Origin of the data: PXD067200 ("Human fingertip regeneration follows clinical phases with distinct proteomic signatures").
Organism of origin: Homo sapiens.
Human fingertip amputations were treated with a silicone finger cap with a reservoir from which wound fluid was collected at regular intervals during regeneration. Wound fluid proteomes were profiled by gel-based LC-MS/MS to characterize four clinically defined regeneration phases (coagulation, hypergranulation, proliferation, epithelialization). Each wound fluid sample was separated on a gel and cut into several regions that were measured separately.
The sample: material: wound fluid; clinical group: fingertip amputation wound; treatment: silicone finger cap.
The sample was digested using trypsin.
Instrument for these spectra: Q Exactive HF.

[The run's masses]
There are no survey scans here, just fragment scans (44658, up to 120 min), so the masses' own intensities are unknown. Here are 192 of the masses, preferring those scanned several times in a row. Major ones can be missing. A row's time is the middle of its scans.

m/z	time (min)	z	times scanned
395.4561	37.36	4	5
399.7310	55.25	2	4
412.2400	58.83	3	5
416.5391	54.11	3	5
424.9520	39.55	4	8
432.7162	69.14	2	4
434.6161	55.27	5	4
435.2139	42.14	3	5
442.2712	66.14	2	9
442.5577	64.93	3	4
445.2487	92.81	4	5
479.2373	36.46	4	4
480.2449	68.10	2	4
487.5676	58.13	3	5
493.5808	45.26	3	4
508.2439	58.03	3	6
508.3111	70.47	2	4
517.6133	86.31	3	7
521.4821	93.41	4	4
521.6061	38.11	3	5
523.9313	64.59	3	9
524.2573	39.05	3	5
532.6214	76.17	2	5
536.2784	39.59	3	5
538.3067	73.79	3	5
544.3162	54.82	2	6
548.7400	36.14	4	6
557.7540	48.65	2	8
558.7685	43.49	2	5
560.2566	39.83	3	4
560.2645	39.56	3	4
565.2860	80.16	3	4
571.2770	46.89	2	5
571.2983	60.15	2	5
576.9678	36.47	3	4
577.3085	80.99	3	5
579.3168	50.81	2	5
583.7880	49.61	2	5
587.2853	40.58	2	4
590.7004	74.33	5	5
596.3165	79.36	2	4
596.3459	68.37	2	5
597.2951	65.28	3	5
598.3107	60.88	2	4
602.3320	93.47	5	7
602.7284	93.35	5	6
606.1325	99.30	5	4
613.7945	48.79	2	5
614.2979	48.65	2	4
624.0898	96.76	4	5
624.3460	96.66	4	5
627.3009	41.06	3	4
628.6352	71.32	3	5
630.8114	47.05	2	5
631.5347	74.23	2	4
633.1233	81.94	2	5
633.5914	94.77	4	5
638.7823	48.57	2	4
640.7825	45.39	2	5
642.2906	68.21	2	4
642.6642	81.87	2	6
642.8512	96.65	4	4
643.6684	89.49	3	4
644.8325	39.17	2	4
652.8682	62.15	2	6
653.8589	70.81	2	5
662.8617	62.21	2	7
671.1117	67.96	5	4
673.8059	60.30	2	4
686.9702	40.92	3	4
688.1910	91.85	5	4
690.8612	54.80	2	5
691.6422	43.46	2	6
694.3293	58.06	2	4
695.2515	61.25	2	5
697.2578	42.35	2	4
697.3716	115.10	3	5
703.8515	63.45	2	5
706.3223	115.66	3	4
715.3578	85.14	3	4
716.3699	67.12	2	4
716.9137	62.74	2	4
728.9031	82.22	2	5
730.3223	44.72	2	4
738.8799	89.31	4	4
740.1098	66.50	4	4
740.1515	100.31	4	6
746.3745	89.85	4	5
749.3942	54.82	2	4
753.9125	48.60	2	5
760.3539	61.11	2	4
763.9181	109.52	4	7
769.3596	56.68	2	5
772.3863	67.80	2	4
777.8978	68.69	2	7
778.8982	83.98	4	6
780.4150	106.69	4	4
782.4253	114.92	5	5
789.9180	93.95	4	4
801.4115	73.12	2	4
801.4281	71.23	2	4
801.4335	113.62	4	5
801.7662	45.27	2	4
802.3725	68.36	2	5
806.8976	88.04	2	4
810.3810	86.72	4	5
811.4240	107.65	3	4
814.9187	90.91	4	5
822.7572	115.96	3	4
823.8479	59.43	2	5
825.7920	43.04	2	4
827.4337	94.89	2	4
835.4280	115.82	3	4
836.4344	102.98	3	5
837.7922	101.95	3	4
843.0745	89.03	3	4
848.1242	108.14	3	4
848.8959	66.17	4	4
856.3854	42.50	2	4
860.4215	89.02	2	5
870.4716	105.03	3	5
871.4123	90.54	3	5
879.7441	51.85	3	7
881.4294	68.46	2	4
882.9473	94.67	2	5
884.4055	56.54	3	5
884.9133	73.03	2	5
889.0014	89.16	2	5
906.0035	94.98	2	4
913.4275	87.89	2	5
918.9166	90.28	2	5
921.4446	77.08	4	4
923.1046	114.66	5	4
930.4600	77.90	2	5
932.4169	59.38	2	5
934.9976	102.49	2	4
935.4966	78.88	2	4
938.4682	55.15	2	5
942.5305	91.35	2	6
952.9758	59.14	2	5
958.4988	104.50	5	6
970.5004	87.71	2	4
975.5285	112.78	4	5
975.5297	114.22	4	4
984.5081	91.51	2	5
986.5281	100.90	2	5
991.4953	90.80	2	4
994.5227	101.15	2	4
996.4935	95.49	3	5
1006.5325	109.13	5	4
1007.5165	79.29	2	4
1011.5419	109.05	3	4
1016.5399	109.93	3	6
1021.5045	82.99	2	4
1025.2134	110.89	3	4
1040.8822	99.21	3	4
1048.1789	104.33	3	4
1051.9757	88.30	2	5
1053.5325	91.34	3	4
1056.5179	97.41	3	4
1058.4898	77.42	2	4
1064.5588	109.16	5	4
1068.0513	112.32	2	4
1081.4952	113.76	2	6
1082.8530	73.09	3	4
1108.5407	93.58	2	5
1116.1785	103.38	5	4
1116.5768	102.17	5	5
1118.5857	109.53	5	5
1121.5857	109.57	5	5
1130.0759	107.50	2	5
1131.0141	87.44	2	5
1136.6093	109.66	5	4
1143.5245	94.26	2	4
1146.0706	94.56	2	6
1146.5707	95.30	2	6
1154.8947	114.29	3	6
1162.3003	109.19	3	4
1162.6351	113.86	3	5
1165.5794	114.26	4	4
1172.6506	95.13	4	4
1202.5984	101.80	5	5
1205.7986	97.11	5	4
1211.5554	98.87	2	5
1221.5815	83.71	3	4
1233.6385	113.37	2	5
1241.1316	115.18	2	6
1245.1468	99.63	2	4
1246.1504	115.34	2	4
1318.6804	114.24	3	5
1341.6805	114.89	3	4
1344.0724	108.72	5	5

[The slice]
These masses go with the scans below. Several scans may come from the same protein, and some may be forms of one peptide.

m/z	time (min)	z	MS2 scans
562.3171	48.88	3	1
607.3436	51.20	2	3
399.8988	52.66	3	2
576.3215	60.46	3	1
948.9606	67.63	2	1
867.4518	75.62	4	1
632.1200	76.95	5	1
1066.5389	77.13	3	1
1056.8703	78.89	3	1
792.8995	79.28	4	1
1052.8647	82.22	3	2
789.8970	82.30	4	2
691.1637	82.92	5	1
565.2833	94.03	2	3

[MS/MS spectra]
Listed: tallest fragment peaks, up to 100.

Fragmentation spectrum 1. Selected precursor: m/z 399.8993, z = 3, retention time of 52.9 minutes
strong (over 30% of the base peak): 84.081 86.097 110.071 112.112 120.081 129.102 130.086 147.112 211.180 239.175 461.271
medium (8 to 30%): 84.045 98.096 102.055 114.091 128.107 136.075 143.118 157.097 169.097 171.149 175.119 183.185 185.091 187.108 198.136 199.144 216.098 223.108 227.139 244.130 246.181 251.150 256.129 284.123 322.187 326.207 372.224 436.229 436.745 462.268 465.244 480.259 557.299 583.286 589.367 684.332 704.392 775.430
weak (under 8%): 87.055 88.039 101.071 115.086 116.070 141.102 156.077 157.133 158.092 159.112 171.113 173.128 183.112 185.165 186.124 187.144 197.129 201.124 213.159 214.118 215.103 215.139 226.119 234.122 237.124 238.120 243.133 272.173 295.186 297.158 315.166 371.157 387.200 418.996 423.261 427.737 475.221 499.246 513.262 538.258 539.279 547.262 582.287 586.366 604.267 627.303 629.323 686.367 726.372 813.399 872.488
Possible sequences:
#1 (+26)-VLSPADKTNVK - moderate, 80%
Peaks accounted for: imm K-NH3 84.081, imm L/I 86.097, imm N 87.055, imm D 88.039, a1 98.096, y1-H2O 129.102, y1-NH3 130.086, y1 147.112, a2 211.180, SPA-H2O internal 238.120, b2 239.175, y2 246.181, SPA internal 256.129, PAD internal 284.123, y5(2+) 295.186, ADK internal 315.166, b3 326.207, SPAD internal 371.157, b4 423.261, y8-H2O(2+) 427.737, y8(2+) 436.745, y4 461.271, y9(2+) 480.259, PADKT internal 513.262, y5 589.367, y6 704.392, y7 775.430, y8 872.488

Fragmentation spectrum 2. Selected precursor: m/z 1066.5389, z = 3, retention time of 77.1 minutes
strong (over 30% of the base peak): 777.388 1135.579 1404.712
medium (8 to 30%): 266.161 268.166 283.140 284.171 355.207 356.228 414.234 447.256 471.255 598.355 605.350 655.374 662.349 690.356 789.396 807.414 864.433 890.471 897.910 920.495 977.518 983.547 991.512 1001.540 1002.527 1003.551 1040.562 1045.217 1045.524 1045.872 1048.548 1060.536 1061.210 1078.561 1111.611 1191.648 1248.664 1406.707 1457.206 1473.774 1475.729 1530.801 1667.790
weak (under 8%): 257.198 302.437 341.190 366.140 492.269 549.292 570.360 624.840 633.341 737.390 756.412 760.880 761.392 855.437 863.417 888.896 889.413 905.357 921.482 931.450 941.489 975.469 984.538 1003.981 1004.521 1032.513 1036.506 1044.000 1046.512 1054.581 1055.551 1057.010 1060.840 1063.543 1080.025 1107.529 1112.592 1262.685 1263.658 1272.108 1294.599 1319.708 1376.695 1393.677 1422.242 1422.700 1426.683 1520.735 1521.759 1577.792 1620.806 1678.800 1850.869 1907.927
Possible sequences:
#1 K(cam)VADALTNAVAHVDDM(ox)PNALSALSDLHAHK - moderate, 65%
#2 (cam)-KVADALTNAVAHVDDM(ox)PNALSALSDLHAHK - very weak, 10%
Too few site-determining ions to place the modification firmly.
Peaks accounted for (first sequence): a2 257.198, y2-H2O 266.161, b2-NH3 268.166, PNA internal 283.140, y2 284.171, y3 355.207, b3 356.228, b4 471.255, y4 492.269, y5 605.350, b12(2+) 624.840, b6 655.374, y14(2+) 737.390, b7 756.412, b15(2+) 789.396, y7 807.414, y8 920.495, b9 941.489, y18(2+) 975.469, b19(2+) 1003.981, b10 1040.562, y19(2+) 1044.000, b20(2+) 1060.536, y10 1078.561, b11 1111.611, y11 1191.648, b12 1248.664, y12 1262.685, y24(2+) 1272.108, y28(2+) 1457.206, y14 1473.774, b15 1577.792, y15 1620.806, y17 1850.869

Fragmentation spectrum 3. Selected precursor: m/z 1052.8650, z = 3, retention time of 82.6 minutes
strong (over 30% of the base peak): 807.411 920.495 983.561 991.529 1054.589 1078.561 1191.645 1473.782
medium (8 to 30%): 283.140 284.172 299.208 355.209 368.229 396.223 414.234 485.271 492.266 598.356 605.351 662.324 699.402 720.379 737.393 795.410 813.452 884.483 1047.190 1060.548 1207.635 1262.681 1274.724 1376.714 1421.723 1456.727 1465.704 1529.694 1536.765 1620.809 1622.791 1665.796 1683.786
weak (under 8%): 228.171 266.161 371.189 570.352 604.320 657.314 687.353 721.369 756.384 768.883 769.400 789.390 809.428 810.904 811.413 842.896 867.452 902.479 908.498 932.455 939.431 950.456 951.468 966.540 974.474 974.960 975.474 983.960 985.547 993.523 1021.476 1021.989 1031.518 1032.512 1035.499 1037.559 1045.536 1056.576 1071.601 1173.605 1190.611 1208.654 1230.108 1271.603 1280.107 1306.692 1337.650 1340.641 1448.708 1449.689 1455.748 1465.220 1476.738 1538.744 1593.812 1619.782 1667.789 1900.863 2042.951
Possible sequences:
#1 KVADALTNAVAH(ox)VDDM(ox)PNALSALSDLHAHK - strong, 90%
Peaks accounted for: b2 228.171, y2-H2O 266.161, PNA internal 283.140, y2 284.172, b3 299.208, y3 355.209, ADAL internal 371.189, b4-H2O 396.223, b4 414.234, b5 485.271, y4 492.266, b6 598.356, b12(2+) 604.320, y5 605.351, b7 699.402, y6 720.379, y14(2+) 737.393, b15(2+) 768.883, y7-H2O 789.390, y7 807.411, y15(2+) 810.904, y15(2+)+i 811.413, b8 813.452, b9-NH3 867.452, b9 884.483, y8-H2O 902.479, y8 920.495, b18-NH3(2+) 939.431, b19-H2O(2+) 974.474, b19-NH3(2+) 974.960, y18(2+) 975.474, b10 983.561, y9 991.529, b11-NH3 1037.559, precursor-NH3(3+) 1047.190, b11 1054.589, y10-H2O 1060.548, y10 1078.561, b12-NH3 1190.611, y11 1191.645, b12 1207.635, y12 1262.681, y24-NH3(2+) 1271.603, y24(2+) 1280.107, y13 1376.714, b14 1421.723, y28(2+) 1465.220, y14 1473.782, b15 1536.765, y15 1620.809, b16-H2O 1665.796, b16 1683.786

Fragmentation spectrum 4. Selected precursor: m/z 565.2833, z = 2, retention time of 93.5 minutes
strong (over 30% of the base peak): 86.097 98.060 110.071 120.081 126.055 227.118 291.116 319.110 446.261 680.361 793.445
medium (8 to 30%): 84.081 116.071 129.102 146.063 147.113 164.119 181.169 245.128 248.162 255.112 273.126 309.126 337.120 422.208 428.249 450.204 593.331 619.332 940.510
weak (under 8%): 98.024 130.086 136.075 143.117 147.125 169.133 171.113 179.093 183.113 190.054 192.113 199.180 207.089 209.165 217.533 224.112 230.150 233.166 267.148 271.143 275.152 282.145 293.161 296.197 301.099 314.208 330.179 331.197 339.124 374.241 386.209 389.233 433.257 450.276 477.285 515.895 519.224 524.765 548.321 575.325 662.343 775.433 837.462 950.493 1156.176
Possible sequences:
#1 (ac)-M(ox)FLSFPTTK - strong, 90%
Peaks accounted for: imm K-NH3 84.081, imm L/I 86.097, imm F 120.081, y1-H2O 129.102, y1-NH3 130.086, y1 147.113, b1 190.054, y2-H2O 230.150, FP internal 245.128, y2 248.162, b2-CH4SO 273.126, a2 309.126, b2-H2O 319.110, y3-H2O 331.197, b2 337.120, b3-CH4SO 386.209, a3 422.208, y4-H2O 428.249, y4 446.261, b3 450.204, b4-H2O 519.224, y5-H2O 575.325, y5 593.331, y6-H2O 662.343, y6 680.361, y7-H2O 775.433, y7 793.445, y8 940.510

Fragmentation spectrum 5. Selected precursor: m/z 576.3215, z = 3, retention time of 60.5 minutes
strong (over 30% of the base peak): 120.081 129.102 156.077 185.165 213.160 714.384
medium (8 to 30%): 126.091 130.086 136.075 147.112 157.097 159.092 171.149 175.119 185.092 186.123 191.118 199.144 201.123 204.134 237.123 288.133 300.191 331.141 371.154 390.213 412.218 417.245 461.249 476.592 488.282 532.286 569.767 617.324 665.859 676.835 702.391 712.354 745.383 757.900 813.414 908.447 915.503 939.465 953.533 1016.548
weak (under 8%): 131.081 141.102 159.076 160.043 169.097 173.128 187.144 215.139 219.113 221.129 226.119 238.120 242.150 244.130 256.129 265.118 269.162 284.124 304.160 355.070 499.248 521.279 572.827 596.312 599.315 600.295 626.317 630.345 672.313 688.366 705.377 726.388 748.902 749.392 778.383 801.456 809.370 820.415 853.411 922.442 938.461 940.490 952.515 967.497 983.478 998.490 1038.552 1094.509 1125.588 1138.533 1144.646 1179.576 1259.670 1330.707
Possible sequences:
#1 VLSPADKTNVK(ac)AAWGK - strong, 90%
Peaks accounted for: imm K(ac)-NH3 126.091, y1-H2O 129.102, y1-NH3 130.086, y1 147.112, imm W 159.092, a2 185.165, y2-H2O 186.123, y2 204.134, b2 213.160, SPA-H2O internal 238.120, SPA internal 256.129, PAD internal 284.124, b3 300.191, SPAD internal 371.154, y3 390.213, PADK internal 412.218, y4 461.249, y13(3+) 476.592, y5 532.286, y10(2+) 572.827, y11(2+) 630.345, y12(2+) 665.859, y6 702.391, y13-H2O(2+) 705.377, y13(2+) 714.384, y14-NH3(2+) 749.392, y14(2+) 757.900, y7 801.456, y8 915.503, y9 1016.548, y10 1144.646, y11 1259.670, y12 1330.707

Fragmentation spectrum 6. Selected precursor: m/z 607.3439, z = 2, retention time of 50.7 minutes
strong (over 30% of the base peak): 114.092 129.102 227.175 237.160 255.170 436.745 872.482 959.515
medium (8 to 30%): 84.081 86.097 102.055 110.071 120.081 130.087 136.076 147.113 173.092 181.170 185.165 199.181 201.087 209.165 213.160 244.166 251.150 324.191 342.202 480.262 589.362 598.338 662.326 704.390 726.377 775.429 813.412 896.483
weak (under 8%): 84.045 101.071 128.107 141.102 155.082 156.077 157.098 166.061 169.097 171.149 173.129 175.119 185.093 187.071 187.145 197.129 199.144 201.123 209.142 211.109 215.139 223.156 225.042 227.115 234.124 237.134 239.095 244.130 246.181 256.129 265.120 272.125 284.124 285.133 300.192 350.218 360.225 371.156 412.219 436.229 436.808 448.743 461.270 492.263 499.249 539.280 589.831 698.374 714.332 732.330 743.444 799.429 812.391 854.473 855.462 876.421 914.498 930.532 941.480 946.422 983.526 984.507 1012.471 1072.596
Possible sequences:
#1 (ac)-VLSPADKTNVK - very strong, 99%
Peaks accounted for: imm K-NH3 84.081, imm L/I 86.097, a1 114.092, y1-H2O 129.102, y1-NH3 130.087, PA-CO internal 141.102, y1 147.113, SP-CO internal 157.098, PA internal 169.097, LS-CO internal 173.129, SP internal 185.093, AD internal 187.071, LS internal 201.123, a2 227.175, b2-H2O 237.160, DK internal 244.130, y2 246.181, b2 255.170, SPA internal 256.129, PAD internal 284.124, b3-H2O 324.191, b3 342.202, y3 360.225, SPAD internal 371.156, PADK internal 412.219, y8(2+) 436.745, y4 461.270, y9(2+) 480.262, y5 589.362, precursor-H2O(2+) 598.338, y6 704.390, y7 775.429, y8-NH3 855.462, y8 872.482, y9 959.515, y10 1072.596

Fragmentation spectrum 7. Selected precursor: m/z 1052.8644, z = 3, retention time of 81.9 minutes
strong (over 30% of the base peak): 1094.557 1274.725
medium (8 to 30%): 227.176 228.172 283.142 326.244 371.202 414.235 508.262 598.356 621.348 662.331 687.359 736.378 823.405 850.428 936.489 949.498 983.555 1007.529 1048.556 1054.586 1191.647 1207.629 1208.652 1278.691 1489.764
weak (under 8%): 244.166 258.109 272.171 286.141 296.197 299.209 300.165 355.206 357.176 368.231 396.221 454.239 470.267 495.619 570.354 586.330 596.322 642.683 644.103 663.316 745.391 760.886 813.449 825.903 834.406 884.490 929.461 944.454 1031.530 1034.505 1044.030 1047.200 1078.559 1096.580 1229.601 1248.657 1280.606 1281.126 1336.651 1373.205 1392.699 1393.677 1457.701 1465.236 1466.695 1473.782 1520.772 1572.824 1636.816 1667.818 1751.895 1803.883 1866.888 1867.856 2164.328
Same precursor as scan 3. A modification may sit on another residue here, which would move the fragments between the two sites. Recurring here: scan 3's b3, b4, b6, b8, b9, b10, b11 and y28(2+).
Possible sequences:
#1 KVADALTNAVAHVDDM(ox)PNALSALSDLHAH(ox)K - moderate, 75%
Peaks accounted for: b2 228.172, ADA internal 258.109, y2-NH3 283.142, VAD internal 286.141, b3 299.209, y2 300.165, VADA internal 357.176, y3 371.202, b4-H2O 396.221, b4 414.235, y4 508.262, b12(2+) 596.322, b6 598.356, y5 621.348, y6 736.378, y14(2+) 745.391, b15(2+) 760.886, b8 813.449, y7 823.405, b16-NH3(2+) 825.903, b16(2+) 834.406, b9 884.490, y8 936.489, b10 983.555, y9 1007.529, precursor-CH4SO(3+) 1031.530, precursor-NH3(3+) 1047.200, b11 1054.586, y10 1094.557, b12 1191.647, y11 1207.629, y23(2+) 1229.601, y12 1278.691, y25(2+) 1336.651, y13 1392.699, b27(2+) 1393.677, y28(2+) 1465.236, y14 1489.764, b15 1520.772, y15 1636.816, b16 1667.818, y17 1866.888

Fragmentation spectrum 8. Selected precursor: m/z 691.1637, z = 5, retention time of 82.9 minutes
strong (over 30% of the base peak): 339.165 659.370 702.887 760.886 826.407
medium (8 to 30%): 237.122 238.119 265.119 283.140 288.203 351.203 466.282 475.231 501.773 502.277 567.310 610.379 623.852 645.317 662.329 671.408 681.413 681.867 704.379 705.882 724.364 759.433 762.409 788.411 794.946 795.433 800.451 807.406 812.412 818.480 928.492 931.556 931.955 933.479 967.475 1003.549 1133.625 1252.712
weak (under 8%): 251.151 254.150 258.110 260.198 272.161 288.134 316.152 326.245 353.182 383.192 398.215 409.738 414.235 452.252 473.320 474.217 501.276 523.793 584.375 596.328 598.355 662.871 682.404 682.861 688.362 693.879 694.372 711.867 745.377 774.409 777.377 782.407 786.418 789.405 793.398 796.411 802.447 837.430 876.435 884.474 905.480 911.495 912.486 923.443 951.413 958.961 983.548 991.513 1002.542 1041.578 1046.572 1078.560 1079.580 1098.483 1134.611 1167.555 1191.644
Possible sequences:
#1 KVADALTNAVAHVDDMPNALSALSDLHAHK(cm)LR - very weak, 35%
Peaks accounted for: ALS-H2O internal 254.150, ADA internal 258.110, ALS internal 272.161, PNA internal 283.140, y2 288.203, LSD internal 316.152, b8-H2O(2+) 398.215, b4 414.235, b12(2+) 596.328, b6 598.355, b19(3+) 645.317, y5 682.404, b14-H2O(2+) 694.372, b15(2+) 760.886, y14(2+) 795.433, b8-NH3 796.411, b16(2+) 826.407, b9 884.474, b18-NH3(2+) 923.443, b18(2+) 931.955, b19-NH3(2+) 958.961, b19(2+) 967.475, b10 983.548, y9 1134.611, b12 1191.644

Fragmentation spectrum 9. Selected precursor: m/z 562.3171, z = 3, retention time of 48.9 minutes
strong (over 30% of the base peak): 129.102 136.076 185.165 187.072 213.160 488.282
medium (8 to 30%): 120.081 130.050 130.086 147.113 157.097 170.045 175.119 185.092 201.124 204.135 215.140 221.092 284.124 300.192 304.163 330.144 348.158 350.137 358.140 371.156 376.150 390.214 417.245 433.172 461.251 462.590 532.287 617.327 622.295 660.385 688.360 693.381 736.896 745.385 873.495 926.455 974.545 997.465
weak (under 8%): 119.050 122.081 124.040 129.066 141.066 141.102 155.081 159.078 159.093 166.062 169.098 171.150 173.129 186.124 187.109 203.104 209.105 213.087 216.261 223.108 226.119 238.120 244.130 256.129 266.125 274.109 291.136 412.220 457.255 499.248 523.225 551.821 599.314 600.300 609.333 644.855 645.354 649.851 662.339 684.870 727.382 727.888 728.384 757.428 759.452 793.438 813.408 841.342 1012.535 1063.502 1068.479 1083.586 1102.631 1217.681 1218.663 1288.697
Compared with scan 5, this peptide measures about 42.01 Da lighter. Shared peaks include that scan's b2, b3, y1, y2, y3, y4 and y5. Moved by the same mass: scan 5's y6 to 660.385, y7 to 759.452, y8 to 873.495, y9 to 974.545, y10 to 1102.631.
Possible sequences:
#1 VLSPADKTNVKAAWGK - very strong, 99%
Peaks accounted for: y1-H2O 129.102, y1-NH3 130.086, y1 147.113, imm W 159.093, a2 185.165, y2-H2O 186.124, y2-NH3 187.109, y2 204.135, b2 213.160, SPA-H2O internal 238.120, SPA internal 256.129, PAD internal 284.124, b3 300.192, SPAD internal 371.156, y3 390.214, PADK internal 412.220, KAAW internal 457.255, y4 461.251, y13(3+) 462.590, y5 532.287, y10(2+) 551.821, y11(2+) 609.333, y12(2+) 644.855, y12(2+)+i 645.354, y6 660.385, y13-NH3(2+) 684.870, y13(2+) 693.381, y14-H2O(2+) 727.888, y14-NH3(2+) 728.384, y14(2+) 736.896, y7 759.452, y15(2+) 793.438, y8 873.495, y9 974.545, y10 1102.631, y12 1288.697

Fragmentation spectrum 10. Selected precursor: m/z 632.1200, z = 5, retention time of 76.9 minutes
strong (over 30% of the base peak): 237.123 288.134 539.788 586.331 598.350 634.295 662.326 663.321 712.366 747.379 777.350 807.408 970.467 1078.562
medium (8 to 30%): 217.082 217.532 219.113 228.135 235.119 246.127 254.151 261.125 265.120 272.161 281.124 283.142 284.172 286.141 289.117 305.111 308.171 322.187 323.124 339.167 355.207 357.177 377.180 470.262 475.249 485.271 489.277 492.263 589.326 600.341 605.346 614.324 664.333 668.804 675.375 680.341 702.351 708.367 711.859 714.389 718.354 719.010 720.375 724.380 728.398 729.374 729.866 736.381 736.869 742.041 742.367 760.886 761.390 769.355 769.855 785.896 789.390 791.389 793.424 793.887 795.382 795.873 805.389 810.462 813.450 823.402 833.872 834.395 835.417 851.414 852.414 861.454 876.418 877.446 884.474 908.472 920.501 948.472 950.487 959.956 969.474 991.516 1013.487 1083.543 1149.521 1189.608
Same neutral mass as scan 3, at another charge, but 6 min earlier. A modification may sit on another residue here, which would move the fragments between the two sites. Shared peaks include scan 3's y3, y4, y5, y6, y7, y8, y9 and y10.
Possible sequences:
#1 KVADALTNAVAHVDDM(ox)P(ox)NALSALSDLHAHK - moderate, 70%
Peaks accounted for: ALS-H2O internal 254.151, ALS internal 272.161, y2 284.172, VAD internal 286.141, VAH internal 308.171, LHA internal 322.187, y3 355.207, VADA internal 357.177, y4-NH3 475.249, b5 485.271, y4 492.263, y10(2+) 539.788, b6 598.350, y5 605.346, y13-NH3(2+) 680.341, y6 720.375, y14-H2O(2+) 736.381, y14-NH3(2+) 736.869, b15(2+) 760.886, b15(2+)+i 761.390, y7-H2O 789.390, y7 807.408, b8 813.450, b16(2+) 834.395, b25(3+) 851.414, y16(2+) 876.418, b9 884.474, y8 920.501, y9 991.516, y10 1078.562, b21(2+) 1083.543

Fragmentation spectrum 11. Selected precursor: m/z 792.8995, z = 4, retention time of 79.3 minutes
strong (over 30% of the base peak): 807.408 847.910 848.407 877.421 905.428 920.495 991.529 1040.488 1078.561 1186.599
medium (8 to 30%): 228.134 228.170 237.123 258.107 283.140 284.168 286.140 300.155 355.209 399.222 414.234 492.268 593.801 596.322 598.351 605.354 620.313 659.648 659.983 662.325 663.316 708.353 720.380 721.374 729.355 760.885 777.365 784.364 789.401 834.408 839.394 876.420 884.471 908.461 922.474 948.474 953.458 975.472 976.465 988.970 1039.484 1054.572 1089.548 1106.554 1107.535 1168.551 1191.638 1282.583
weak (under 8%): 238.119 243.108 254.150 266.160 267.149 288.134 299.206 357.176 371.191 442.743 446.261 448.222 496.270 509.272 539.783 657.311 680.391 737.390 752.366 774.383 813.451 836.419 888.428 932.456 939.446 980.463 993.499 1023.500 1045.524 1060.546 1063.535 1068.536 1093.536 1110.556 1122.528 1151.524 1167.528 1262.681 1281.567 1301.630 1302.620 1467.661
Possible sequences: not identified

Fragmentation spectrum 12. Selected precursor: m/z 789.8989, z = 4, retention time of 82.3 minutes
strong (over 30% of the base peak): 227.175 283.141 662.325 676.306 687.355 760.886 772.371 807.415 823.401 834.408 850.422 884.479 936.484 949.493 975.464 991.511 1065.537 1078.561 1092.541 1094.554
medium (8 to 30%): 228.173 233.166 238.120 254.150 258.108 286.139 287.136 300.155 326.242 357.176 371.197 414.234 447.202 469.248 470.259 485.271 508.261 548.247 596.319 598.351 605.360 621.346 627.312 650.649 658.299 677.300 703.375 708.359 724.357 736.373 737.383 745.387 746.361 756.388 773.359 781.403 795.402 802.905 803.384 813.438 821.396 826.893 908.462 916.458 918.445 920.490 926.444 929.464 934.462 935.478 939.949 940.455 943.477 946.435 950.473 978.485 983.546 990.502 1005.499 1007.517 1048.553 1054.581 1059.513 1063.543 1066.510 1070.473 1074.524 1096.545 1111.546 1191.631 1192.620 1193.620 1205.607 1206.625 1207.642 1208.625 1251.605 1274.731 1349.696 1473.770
The same neutral mass as scan 3, in a different charge state and at about the same time. A modification may sit on another residue here, which would move the fragments between the two sites. Recurring here: scan 3's b2, b4, b5, b6, b8, b9, b10 and b11.
Possible sequences:
#1 KVADALTNAVAHVDDM(ox)PNALSALSDLHAH(ox)K - weak, 55%
#2 KVADALTNAVAHVDDM(ox)PNALSALSDLH(ox)AHK - very weak, 15%
Too few site-determining ions to place the modification firmly.
Peaks accounted for (first sequence): b2 228.173, ADA internal 258.108, y2-NH3 283.141, VAD internal 286.139, TNA internal 287.136, DAL internal 300.155, VADA internal 357.176, y3 371.197, b4 414.234, b14(3+) 469.248, b5 485.271, y4 508.261, b12(2+) 596.319, b6 598.351, y5 621.346, b19(3+) 650.649, b14(2+) 703.375, y6 736.373, y14(2+) 745.387, b15(2+) 760.886, b8 813.438, y7 823.401, b16(2+) 834.408, b9 884.479, b27(3+) 929.464, y8 936.484, b18(2+) 939.949, b18(2+)+i 940.455, b19(2+) 975.464, b10 983.546, y9-NH3 990.502, y9 1007.517, b11 1054.581, b21-H2O(2+) 1066.510, y10 1094.554, b12 1191.631, y11 1207.642

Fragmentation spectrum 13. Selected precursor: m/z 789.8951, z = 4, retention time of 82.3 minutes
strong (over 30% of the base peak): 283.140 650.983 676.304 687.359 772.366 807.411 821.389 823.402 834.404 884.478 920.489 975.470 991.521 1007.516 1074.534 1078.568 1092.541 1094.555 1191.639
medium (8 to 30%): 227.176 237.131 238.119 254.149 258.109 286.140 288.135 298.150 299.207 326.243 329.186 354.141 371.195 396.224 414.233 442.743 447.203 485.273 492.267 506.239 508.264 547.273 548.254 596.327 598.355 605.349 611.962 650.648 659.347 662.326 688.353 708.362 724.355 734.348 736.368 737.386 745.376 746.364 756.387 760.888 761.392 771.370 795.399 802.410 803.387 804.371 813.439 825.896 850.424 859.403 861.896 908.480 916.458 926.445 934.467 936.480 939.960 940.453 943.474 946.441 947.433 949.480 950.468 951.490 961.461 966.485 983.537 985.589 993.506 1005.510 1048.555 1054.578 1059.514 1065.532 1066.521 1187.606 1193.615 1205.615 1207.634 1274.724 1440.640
Possible sequences:
#1 KVADALTNAVAHVDDM(ox)PNALSALSDLHAH(ox)K - very weak, 20%
#2 KVADALTNAVAHVDDM(ox)PNALSALSDLH(ox)AHK - very weak, 10%
Too few site-determining ions to place the modification firmly.
Peaks accounted for (first sequence): ADA internal 258.109, y2-NH3 283.140, VAD internal 286.140, b3 299.207, b4-H2O 396.224, b4 414.233, b9(2+) 442.743, b5 485.273, y4 508.264, b12(2+) 596.327, b6 598.355, b19(3+) 650.648, b19(3+)+i 650.983, b20(3+) 688.353, y6 736.368, b15(2+) 760.888, b15(2+)+i 761.392, b8 813.439, y7 823.402, b16-NH3(2+) 825.896, b16(2+) 834.404, b9 884.478, y8 936.480, b18(2+) 939.960, b19(2+) 975.470, b10 983.537, y9 1007.516, b11 1054.578, b21-H2O(2+) 1066.521, y10 1094.555, b12 1191.639, y11 1207.634

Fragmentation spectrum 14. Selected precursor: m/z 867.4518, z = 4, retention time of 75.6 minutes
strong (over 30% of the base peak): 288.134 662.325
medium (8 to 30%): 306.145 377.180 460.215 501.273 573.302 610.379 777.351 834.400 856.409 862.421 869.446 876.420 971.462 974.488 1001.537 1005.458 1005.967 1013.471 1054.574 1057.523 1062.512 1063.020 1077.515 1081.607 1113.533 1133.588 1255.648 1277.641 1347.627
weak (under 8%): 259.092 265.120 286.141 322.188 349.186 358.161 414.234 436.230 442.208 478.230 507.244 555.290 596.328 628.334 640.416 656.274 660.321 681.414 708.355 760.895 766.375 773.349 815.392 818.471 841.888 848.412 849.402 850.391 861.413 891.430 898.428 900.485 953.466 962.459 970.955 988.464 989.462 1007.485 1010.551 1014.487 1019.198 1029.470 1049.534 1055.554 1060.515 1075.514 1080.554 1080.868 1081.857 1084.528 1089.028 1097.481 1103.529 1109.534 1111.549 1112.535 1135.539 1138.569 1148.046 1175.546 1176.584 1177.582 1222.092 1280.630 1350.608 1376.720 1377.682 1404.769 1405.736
Possible sequences:
#1 KVADALTNAVAHVDDM(ox)PNALSALSDLHAHK(cam)LR - very weak, 20%
#2 KVADALTNAVAHVDDM(ox)PNALSALSDLHAH(cam)KLR - very weak, 15%
Too few site-determining ions to place the modification firmly.
Peaks accounted for (first sequence): b4 414.234, b12(2+) 596.328, y4 610.379, y5 681.414, b15(2+) 760.895, y6 818.471, b16(2+) 834.400, y16(2+) 900.485, b11 1054.574, b30(3+) 1060.515, b21(2+) 1075.514, y30(3+) 1080.554, y19(2+) 1089.028, y20(2+) 1138.569, y12 1404.769, b14 1405.736

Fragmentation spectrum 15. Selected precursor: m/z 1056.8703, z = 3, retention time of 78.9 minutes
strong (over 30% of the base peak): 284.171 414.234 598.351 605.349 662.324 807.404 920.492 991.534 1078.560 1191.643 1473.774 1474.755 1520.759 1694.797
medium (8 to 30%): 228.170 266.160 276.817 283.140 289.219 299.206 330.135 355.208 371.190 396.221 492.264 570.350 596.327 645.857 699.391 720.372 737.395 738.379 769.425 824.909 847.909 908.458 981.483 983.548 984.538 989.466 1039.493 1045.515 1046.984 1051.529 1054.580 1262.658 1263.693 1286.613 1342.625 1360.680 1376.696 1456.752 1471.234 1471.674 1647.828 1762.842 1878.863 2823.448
Possible sequences: not identified

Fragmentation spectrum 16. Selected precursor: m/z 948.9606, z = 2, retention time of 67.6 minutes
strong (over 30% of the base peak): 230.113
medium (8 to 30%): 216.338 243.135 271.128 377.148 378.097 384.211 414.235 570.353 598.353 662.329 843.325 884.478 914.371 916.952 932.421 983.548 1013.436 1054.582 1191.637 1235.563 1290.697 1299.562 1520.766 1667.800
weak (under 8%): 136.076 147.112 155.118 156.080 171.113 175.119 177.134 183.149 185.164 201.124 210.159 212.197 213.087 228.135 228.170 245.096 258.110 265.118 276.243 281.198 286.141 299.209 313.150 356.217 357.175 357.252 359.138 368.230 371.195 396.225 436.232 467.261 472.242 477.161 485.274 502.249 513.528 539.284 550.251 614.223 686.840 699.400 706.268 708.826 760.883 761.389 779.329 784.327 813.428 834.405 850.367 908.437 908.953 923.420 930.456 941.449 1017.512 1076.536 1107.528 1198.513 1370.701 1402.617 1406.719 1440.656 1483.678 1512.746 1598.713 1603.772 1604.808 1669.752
Relative to scan 3, this peptide measures about 1259.67 Da lighter. Shared peaks include that scan's b3, b4, b5, b6, b7, b9, b10 and b11.
Possible sequences:
#1 KVADALTNAVAHVDDM(ox)PN - very strong, 99%
Peaks accounted for: VA internal 171.113, b2-H2O 210.159, y2-NH3 213.087, b2 228.170, y2 230.113, M(ox)P internal 245.096, b3-H2O 281.198, VAD internal 286.141, b3 299.209, y3-CH4SO 313.150, VADA internal 357.175, y3-H2O 359.138, y3 377.148, DDM(ox) internal 378.097, b4-H2O 396.225, b4 414.235, b5-H2O 467.261, VDDM(ox) internal 477.161, b5 485.274, b6 598.353, b7 699.400, y6 706.268, b15(2+) 760.883, b15(2+)+i 761.389, y7-CH4SO 779.329, b16(2+) 834.405, y7 843.325, y8-CH4SO 850.367, b9 884.478, y8 914.371, precursor-CH4SO(2+) 916.952, b10 983.548, y9 1013.436, b11 1054.582, b12 1191.637, y11 1198.513, y12-CH4SO 1235.563, b13 1290.697, y12 1299.562, y14 1483.678, b15 1520.766, y15 1598.713, b16 1667.800, y16 1669.752

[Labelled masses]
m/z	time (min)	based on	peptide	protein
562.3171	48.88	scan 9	VLSPADKTNVKAAWGK	HBA1 (or a close relative)
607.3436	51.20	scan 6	(ac)-VLSPADKTNVK	HBA1 (or a close relative)
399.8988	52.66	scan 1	(+26)-VLSPADKTNVK (uncertain)	HBA1 (or a close relative), if the peptide is right
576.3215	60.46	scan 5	VLSPADKTNVK(ac)AAWGK	HBA1 (or a close relative)
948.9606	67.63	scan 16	KVADALTNAVAHVDDM(ox)PN	HBA1 (or a close relative)
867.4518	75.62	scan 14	KVADALTNAVAHVDDM(ox)PNALSALSDLHAHK(cam)LR (only a guess)	HBA1 (or a close relative), if the peptide is right
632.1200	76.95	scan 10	KVADALTNAVAHVDDM(ox)P(ox)NALSALSDLHAHK (uncertain)	HBA1 (or a close relative), if the peptide is right
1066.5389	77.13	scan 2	K(cam)VADALTNAVAHVDDM(ox)PNALSALSDLHAHK (uncertain)	HBA1 (or a close relative), if the peptide is right
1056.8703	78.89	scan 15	unlabelled	-
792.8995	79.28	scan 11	unlabelled	-
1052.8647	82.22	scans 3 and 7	KVADALTNAVAH(ox)VDDM(ox)PNALSALSDLHAHK	HBA1 (or a close relative)
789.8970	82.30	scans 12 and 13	KVADALTNAVAHVDDM(ox)PNALSALSDLHAH(ox)K (uncertain)	HBA1 (or a close relative), if the peptide is right
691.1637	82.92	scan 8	KVADALTNAVAHVDDMPNALSALSDLHAHK(cm)LR (only a guess)	HBA1 (or a close relative), if the peptide is right
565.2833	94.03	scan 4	(ac)-M(ox)FLSFPTTK	HBA1 (or a close relative)

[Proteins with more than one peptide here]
- Scans 3, 4, 5, 6, 9 and 16: 5 peptides of Hemoglobin subunit alpha (HBA1, P69905). These scans cover residues 2-17, 33-41 and 62-91 of its 142 residues. Scans 1, 2, 7, 8, 10, 12, 13 and 14 may belong here too.